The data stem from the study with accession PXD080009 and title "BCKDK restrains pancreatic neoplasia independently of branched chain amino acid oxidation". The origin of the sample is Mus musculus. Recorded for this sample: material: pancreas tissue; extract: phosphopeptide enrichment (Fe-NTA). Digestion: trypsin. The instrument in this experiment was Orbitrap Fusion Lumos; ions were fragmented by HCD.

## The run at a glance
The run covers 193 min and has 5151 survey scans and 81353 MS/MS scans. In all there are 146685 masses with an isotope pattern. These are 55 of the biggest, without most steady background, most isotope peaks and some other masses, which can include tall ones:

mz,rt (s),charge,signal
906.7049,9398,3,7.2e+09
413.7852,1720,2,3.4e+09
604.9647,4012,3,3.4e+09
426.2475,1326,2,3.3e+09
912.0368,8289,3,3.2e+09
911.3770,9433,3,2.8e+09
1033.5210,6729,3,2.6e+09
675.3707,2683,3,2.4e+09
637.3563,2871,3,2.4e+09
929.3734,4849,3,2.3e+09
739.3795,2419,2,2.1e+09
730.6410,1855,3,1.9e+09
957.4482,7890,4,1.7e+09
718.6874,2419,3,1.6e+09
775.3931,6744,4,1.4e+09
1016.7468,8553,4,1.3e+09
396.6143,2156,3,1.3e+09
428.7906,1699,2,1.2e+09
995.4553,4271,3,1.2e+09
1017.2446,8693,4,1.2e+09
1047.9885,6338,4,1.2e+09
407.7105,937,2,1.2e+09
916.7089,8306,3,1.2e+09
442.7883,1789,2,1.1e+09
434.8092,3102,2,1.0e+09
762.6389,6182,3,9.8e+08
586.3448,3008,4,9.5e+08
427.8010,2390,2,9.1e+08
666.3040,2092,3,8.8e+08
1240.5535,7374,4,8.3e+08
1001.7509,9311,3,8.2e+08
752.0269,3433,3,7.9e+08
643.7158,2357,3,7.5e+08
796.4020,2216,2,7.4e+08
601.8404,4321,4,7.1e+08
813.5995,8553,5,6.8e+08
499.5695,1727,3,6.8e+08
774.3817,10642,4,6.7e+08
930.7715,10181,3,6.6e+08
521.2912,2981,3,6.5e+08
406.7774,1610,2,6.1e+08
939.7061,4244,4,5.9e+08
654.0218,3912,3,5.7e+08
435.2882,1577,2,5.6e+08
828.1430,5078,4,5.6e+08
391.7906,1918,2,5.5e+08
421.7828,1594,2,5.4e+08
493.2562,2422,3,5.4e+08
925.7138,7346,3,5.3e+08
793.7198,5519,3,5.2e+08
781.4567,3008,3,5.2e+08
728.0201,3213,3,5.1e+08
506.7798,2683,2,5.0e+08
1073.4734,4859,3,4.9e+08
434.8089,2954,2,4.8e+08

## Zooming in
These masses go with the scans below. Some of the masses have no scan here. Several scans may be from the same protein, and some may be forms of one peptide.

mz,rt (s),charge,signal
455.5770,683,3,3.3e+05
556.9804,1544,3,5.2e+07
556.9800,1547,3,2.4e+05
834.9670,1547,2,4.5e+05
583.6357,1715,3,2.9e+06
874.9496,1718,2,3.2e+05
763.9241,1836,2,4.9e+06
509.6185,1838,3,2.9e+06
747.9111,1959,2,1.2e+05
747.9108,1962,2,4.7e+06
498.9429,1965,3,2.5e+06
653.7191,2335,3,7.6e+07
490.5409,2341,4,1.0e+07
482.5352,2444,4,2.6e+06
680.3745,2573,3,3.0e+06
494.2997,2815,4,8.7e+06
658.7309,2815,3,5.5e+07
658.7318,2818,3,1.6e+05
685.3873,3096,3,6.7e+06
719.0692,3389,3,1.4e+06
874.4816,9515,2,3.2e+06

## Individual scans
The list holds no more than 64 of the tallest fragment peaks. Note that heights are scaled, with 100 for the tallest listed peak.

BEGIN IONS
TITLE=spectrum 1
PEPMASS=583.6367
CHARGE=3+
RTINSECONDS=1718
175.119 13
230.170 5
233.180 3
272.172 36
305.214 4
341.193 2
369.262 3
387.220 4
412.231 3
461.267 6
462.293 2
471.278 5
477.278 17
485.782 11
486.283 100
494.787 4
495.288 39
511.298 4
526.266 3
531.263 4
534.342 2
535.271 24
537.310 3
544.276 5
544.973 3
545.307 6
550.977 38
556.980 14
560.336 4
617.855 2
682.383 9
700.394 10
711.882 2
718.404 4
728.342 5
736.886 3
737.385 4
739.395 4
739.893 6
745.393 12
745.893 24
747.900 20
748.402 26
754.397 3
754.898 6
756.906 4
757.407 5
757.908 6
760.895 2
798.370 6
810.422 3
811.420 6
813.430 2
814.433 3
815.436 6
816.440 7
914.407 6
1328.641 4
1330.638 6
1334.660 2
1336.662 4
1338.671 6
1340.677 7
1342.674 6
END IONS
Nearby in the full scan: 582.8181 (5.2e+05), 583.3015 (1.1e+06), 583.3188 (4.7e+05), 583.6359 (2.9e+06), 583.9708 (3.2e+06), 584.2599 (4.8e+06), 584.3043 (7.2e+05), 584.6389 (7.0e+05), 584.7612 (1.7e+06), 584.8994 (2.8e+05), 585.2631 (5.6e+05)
Top candidate: [TMTpro]-K[TMTpro]GEGAS[Phospho]NQNR (confidence 90%)
Peak assignments:
y1+	175.119
tag ion	305.214
b1++	369.262
b3++	462.293
y4+	531.263
prec-H3PO4+++	550.977
b7-H3PO4++	617.855
y7-H3PO4+	728.342
y9-H3PO4+	914.407

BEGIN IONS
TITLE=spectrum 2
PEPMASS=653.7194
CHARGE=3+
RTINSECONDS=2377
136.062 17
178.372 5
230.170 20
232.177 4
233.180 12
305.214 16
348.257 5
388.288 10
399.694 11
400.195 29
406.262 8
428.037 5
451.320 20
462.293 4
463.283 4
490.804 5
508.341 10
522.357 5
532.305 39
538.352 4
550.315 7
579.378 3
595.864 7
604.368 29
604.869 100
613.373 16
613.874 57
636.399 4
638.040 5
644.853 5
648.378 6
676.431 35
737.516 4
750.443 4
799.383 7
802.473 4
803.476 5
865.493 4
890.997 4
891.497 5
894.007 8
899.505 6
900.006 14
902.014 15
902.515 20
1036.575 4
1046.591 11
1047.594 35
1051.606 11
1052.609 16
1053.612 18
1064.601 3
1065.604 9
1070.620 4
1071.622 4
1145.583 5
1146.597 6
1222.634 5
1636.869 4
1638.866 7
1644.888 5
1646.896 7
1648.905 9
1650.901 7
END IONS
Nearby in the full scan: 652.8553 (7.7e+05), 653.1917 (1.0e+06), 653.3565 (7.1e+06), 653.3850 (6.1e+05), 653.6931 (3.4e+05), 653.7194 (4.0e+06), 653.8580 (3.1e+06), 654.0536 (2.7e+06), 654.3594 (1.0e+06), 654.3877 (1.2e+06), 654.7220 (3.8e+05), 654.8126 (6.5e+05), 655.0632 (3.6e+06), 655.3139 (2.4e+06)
Top candidate: [TMTpro]-K[TMTpro]GEGTQNQGK[TMTpro] (confidence 90%)
Peak assignments:
tag ion	305.214
y1+	451.320
b3++	462.293
b4++	490.804
y2+	508.341
y3+	636.399
b1+	737.516
y4+	750.443
y7+	1036.575
y9+	1222.634

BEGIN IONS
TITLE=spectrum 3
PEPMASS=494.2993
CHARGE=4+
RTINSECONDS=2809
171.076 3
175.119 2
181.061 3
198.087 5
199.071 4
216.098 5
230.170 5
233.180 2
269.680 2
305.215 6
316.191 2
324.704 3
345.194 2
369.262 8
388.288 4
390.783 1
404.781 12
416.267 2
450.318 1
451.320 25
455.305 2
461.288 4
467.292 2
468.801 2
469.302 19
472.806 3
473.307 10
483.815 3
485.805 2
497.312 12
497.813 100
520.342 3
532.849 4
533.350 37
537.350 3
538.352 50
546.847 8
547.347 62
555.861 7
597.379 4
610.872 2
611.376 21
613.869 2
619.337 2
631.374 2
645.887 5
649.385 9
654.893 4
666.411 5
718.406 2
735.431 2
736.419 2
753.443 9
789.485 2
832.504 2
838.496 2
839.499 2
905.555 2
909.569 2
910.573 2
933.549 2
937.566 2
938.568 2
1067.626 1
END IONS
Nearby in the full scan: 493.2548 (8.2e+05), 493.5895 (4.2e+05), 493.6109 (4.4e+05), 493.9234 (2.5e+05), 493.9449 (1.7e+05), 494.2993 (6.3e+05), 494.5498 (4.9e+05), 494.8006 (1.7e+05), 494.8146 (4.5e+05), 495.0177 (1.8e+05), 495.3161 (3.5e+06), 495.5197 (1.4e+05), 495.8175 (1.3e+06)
Top candidate: [TMTpro]-K[TMTpro]AEGVQSQSK[TMTpro] (confidence 99%)
Peak assignments:
internal-QS-H2O	198.087
internal-QS	216.098
y2++	269.680
tag ion	305.215
y3-H2O++	324.704
b1++	369.262
b2++	404.781
y1+	451.320
b3++	469.302
b4++	497.813
y2-H2O+	520.342
y2+	538.352
b5++	547.347
b6++	611.376
y9++	619.337
b7-H2O++	645.887
y3-NH3+	649.385
b7++	654.893
y3+	666.411
y4-H2O+	735.431
y4-NH3+	736.419
y4+	753.443

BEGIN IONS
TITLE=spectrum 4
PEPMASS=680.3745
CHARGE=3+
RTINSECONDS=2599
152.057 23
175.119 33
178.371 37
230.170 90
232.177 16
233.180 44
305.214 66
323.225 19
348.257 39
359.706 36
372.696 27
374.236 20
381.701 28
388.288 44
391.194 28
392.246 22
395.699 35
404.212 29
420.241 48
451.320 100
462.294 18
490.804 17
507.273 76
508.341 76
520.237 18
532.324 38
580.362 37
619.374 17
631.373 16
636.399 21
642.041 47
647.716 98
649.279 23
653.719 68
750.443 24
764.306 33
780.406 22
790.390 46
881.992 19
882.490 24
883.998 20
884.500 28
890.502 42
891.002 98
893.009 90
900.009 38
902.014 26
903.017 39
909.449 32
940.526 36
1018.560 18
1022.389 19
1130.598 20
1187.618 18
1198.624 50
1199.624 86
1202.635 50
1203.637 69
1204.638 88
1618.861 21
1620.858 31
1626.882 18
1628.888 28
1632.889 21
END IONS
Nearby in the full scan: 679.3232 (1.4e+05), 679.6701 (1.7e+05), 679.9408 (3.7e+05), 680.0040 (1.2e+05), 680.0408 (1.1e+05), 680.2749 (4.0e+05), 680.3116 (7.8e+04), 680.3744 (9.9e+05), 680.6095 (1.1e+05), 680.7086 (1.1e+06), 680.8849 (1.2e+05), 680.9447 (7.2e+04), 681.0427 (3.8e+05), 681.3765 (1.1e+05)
Against scan 2, this peptide measures about 79.97 Da heavier. Shared peaks include scan 2's b3++, b4++, y1+, y2+, y3+ and y4+.
Top candidate: [TMTpro]-K[TMTpro]GEGT[Phospho]QNQGK[TMTpro] (confidence 99%)
Peak assignments:
tag ion	305.214
y1+	451.320
b3++	462.294
b4++	490.804
y2+	508.341
b5-H3PO4++	532.324
y3-NH3+	619.374
y3+	636.399
prec-H3PO4+++	647.716
y4+	750.443
y7-H3PO4+	1018.560

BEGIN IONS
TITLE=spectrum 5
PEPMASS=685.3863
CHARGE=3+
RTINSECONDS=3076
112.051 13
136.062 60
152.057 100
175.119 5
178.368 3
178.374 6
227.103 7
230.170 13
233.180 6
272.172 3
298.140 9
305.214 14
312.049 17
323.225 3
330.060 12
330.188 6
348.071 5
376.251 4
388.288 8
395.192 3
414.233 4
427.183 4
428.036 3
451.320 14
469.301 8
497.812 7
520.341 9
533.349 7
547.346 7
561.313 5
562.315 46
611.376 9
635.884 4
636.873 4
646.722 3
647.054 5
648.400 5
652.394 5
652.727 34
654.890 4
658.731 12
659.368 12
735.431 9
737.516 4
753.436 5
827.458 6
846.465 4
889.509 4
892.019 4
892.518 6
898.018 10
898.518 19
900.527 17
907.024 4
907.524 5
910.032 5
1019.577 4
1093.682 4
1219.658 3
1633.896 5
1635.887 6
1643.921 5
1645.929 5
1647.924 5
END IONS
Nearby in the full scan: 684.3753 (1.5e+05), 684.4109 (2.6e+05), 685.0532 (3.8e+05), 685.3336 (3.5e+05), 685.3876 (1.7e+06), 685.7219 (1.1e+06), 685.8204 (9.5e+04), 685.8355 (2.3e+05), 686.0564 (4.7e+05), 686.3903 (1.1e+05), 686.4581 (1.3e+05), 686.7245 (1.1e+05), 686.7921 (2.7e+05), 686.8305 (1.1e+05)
Compared with scan 3, the neutral mass is about 79.97 Da heavier. Shared peaks include scan 3's b3++, b4++, b5++, b6++, b7++ and y1+.
Top candidate: [TMTpro]-K[TMTpro]AEGVQSQS[Phospho]K[TMTpro] (confidence 99%)
Peak assignments:
tag ion	305.214
y1+	451.320
b3++	469.301
b4++	497.812
y2-H3PO4+	520.341
b5++	547.346
b6++	611.376
y3-H3PO4+	648.400
prec-H3PO4+++	652.727
b7++	654.890
y4-H3PO4+	735.431
b1+	737.516
b9-H3PO4++	753.436
y7-H3PO4+	1019.577
b5+	1093.682
y9-H3PO4+	1219.658

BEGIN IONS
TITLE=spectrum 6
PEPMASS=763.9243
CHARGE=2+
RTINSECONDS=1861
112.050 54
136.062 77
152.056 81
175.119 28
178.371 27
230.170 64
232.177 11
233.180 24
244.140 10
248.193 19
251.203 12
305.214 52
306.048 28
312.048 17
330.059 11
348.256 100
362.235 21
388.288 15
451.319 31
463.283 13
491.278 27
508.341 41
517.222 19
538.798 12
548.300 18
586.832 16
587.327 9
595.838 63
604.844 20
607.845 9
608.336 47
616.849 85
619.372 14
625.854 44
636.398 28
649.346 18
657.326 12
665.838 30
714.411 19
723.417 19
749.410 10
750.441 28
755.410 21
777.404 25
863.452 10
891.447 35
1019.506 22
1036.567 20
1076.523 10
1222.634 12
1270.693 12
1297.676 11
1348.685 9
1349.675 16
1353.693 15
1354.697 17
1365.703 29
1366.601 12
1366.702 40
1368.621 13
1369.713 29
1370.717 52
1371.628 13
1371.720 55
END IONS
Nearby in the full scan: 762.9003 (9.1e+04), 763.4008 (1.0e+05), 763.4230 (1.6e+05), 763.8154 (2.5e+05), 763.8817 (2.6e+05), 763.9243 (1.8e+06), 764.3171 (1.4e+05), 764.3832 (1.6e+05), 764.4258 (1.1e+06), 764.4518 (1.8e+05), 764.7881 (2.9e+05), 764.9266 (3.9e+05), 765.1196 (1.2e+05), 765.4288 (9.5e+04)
Against scan 2, the neutral mass is about 432.30 Da lighter. Shared peaks include that scan's y1+, y2+, y3+, y4+ and y7+.
Top candidate: [TMTpro]-GEGTQNQGK[TMTpro] (confidence 99%)
Peak assignments:
tag ion	305.214
b1+	362.235
y1+	451.319
a2+	463.283
b2+	491.278
y2+	508.341
b3+	548.300
y3-NH3+	619.372
y3+	636.398
b4+	649.346
a5+	749.410
y4+	750.441
prec-NH3++	755.410
b5+	777.404
a6+	863.452
b6+	891.447
b7+	1019.506
y7+	1036.567
b8+	1076.523

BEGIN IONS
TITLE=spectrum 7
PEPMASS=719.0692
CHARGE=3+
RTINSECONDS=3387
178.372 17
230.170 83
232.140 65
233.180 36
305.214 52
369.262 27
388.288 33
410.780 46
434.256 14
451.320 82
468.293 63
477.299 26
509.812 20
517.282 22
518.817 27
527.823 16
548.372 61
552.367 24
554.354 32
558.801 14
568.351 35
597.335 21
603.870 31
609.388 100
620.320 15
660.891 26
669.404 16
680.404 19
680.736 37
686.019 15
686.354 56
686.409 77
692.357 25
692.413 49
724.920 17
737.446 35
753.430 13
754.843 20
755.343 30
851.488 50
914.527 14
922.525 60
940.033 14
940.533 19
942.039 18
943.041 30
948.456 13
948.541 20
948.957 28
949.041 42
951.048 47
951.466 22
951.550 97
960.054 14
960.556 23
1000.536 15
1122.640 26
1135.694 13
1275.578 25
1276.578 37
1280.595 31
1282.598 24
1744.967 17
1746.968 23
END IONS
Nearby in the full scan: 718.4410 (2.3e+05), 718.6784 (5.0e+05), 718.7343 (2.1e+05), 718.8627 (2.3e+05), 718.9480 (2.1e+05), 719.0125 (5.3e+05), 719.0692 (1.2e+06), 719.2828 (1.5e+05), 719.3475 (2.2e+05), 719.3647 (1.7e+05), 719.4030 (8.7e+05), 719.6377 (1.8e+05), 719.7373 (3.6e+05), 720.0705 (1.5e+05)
Top candidate: [TMTpro]-K[TMTpro]T[Phospho]DTVANQGTK[TMTpro] (confidence 99%)
Peak assignments:
tag ion	305.214
b1++	369.262
b2-H3PO4++	410.780
y1+	451.320
b3-H3PO4++	468.293
b3++	517.282
b4-H3PO4++	518.817
y2+	552.367
b4-H2O++	558.801
b5-H3PO4++	568.351
b6-H3PO4++	603.870
y3+	609.388
b7-H3PO4++	660.891
prec-H3PO4+++	686.409
b8-H3PO4++	724.920
y4+	737.446
b9-H3PO4++	753.430
y5+	851.488
y6+	922.525
y8+	1122.640
b5-H3PO4+	1135.694

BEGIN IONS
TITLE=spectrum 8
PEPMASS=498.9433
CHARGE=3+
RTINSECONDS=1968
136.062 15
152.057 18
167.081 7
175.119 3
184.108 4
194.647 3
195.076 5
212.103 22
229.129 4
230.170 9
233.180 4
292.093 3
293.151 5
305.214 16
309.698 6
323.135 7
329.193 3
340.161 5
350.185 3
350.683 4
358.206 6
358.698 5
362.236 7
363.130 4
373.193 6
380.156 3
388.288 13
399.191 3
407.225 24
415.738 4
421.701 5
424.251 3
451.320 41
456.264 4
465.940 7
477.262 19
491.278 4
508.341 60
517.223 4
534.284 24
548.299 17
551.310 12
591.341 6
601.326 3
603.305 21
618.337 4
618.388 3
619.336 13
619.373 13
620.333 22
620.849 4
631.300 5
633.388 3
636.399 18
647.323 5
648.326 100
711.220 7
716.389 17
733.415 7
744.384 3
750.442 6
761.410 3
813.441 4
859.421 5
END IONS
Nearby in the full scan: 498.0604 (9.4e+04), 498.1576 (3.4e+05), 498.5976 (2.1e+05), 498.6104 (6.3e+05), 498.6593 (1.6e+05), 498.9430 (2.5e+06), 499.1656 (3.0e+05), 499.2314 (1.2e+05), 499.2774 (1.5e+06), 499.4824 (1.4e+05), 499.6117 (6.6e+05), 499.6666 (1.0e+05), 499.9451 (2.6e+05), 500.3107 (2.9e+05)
Top candidate: [TMTpro]-GDGNPNQGK[TMTpro] (confidence 99%)
Peak assignments:
internal-NP-CO	184.108
internal-NP	212.103
tag ion	305.214
internal-PNQ	340.161
b1+	362.236
y5-NH3++	415.738
y5++	424.251
y1+	451.320
b2+	477.262
y2+	508.341
b3+	534.284
y3-H2O+	618.388
y3-NH3+	619.373
a4+	620.333
b4-NH3+	631.300
y3+	636.399
b4+	648.326
y4-NH3+	733.415
y4+	750.442
b6+	859.421

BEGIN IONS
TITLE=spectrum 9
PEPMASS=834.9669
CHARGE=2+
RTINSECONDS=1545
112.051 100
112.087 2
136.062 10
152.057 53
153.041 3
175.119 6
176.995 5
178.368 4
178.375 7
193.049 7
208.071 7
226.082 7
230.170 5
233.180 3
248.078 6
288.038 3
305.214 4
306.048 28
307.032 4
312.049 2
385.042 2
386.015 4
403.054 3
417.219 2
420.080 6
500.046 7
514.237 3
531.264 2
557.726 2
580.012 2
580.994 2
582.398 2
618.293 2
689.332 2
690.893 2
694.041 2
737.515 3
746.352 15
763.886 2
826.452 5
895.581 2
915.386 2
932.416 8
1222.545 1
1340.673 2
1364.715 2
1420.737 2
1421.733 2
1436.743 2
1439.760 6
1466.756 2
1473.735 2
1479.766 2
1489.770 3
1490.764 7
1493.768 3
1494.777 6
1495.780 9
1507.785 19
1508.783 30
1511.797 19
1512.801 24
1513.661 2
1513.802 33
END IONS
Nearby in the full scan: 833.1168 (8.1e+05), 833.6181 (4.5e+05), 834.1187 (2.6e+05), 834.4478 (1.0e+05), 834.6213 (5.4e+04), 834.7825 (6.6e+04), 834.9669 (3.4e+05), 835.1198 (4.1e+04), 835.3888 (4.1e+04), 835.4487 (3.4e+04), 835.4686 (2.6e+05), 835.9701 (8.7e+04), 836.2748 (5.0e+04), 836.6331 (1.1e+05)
Top candidate: [TMTpro]-K[TMTpro]GEGASNQNR (confidence 90%)
Peak assignments:
immonium R-NH3	112.087
y1+	175.119
tag ion	305.214
y3+	417.219
y4-NH3+	514.237
y4+	531.264
y5+	618.293
y6+	689.332
b8++	690.893
b1+	737.515
y7+	746.352
prec-NH3++	826.452
a3+	895.581
y9-NH3+	915.386
y9+	932.416

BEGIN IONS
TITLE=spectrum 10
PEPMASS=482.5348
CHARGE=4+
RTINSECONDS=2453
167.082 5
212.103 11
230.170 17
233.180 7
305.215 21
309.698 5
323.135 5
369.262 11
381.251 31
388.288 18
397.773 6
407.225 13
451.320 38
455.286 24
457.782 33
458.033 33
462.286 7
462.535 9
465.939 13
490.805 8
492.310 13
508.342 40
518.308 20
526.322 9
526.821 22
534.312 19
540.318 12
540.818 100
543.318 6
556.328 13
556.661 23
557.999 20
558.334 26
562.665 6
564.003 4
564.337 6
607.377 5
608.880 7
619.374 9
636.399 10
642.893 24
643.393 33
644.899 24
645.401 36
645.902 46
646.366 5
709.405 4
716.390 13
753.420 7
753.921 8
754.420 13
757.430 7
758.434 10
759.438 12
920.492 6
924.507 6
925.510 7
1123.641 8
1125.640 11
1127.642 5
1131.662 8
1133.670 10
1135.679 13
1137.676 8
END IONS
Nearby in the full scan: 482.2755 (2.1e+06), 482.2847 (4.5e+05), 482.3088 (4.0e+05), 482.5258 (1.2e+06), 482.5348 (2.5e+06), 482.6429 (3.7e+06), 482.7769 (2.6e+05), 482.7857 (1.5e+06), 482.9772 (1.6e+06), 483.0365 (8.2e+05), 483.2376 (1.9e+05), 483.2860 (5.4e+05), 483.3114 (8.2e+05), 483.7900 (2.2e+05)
Relative to scan 8, the neutral mass is about 432.30 Da heavier. Shared peaks include that scan's y1+, y2+ and y3+.
Top candidate: [TMTpro]-K[TMTpro]GDGNPNQGK[TMTpro] (confidence 99%)
Peak assignments:
tag ion	305.215
b1++	369.262
b2++	397.773
y1+	451.320
b3++	455.286
y2+	508.342
b5++	540.818
y3-NH3+	619.374
y3+	636.399
b7++	646.366

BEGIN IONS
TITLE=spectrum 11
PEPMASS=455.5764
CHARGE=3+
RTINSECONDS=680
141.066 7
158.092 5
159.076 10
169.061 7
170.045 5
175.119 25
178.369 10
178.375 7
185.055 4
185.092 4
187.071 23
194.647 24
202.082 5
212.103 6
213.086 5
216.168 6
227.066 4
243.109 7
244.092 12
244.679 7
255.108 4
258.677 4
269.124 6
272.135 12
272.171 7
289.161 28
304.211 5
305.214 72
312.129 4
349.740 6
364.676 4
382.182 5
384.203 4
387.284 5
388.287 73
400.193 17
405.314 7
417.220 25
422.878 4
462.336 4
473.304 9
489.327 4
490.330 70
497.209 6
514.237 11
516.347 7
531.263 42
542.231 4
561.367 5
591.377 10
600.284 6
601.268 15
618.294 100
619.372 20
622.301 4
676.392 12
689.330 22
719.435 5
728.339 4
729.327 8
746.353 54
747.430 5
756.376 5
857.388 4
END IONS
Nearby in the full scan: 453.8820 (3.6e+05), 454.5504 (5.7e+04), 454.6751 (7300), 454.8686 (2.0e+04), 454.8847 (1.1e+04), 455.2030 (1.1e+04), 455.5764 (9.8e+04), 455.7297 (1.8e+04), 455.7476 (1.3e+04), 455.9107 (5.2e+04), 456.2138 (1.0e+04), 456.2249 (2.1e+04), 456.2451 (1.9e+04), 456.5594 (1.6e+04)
Relative to scan 9, this peptide measures about 304.21 Da lighter. Shared peaks include scan 9's y1+, y3+, y4+, y5+, y6+ and y7+.
Top candidate: K[TMTpro]GEGASNQNR (confidence 75%); else [TMTpro]-KGEGASNQNR (confidence 25%)
Positional isomers that this scan does not fully resolve.
Peak assignments under the best match:
internal-AS-H2O	141.066
y1-NH3+	158.092
internal-AS	159.076
internal-GE-H2O	169.061
y1+	175.119
internal-GE	187.071
internal-SN	202.082
internal-NQ	243.109
internal-GEG	244.092
y2-NH3+	272.135
y2+	289.161
tag ion	305.214
y7-H2O++	364.676
y3-NH3+	400.193
a1+	405.314
y3+	417.220
a2+	462.336
b2-NH3+	473.304
b2+	490.330
y4-NH3+	514.237
y4+	531.263
a3+	591.377
y5-H2O+	600.284
y5-NH3+	601.268
y5+	618.294
b3+	619.372
b4+	676.392
y6+	689.330
a5+	719.435
y7-H2O+	728.339
y7-NH3+	729.327
y7+	746.353
b5+	747.430
y8-H2O+	857.388

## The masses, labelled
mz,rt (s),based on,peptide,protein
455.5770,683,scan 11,K[TMTpro]GEGASNQNR (site uncertain),Rrbp1
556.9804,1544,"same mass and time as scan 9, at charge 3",[TMTpro]-K[TMTpro]GEGASNQNR,Rrbp1
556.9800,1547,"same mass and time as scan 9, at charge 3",[TMTpro]-K[TMTpro]GEGASNQNR,Rrbp1
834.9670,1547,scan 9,[TMTpro]-K[TMTpro]GEGASNQNR,Rrbp1
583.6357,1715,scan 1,[TMTpro]-K[TMTpro]GEGAS[Phospho]NQNR,Rrbp1
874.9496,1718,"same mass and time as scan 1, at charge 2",[TMTpro]-K[TMTpro]GEGAS[Phospho]NQNR,Rrbp1
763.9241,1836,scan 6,[TMTpro]-GEGTQNQGK[TMTpro],Rrbp1
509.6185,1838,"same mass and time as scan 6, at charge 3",[TMTpro]-GEGTQNQGK[TMTpro],Rrbp1
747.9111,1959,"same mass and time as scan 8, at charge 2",[TMTpro]-GDGNPNQGK[TMTpro],Rrbp1
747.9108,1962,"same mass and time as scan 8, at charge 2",[TMTpro]-GDGNPNQGK[TMTpro],Rrbp1
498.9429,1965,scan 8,[TMTpro]-GDGNPNQGK[TMTpro],Rrbp1
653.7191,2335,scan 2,[TMTpro]-K[TMTpro]GEGTQNQGK[TMTpro],Rrbp1
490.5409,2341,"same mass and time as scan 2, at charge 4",[TMTpro]-K[TMTpro]GEGTQNQGK[TMTpro],Rrbp1
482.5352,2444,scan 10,[TMTpro]-K[TMTpro]GDGNPNQGK[TMTpro],Rrbp1
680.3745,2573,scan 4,[TMTpro]-K[TMTpro]GEGT[Phospho]QNQGK[TMTpro],Rrbp1
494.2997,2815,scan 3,[TMTpro]-K[TMTpro]AEGVQSQSK[TMTpro],Rrbp1
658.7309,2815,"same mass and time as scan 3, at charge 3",[TMTpro]-K[TMTpro]AEGVQSQSK[TMTpro],Rrbp1
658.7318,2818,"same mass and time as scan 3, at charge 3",[TMTpro]-K[TMTpro]AEGVQSQSK[TMTpro],Rrbp1
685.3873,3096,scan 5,[TMTpro]-K[TMTpro]AEGVQSQS[Phospho]K[TMTpro],Rrbp1
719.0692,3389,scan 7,[TMTpro]-K[TMTpro]T[Phospho]DTVANQGTK[TMTpro],Rrbp1
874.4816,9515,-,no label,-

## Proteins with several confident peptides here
- Scans 1, 2, 3, 4, 5, 6, 7, 8, 9, 10 and 11: 7 peptides of Ribosome-binding protein 1 (Rrbp1, Q99PL5). These scans cover residues 702-752 of its 1605 residues.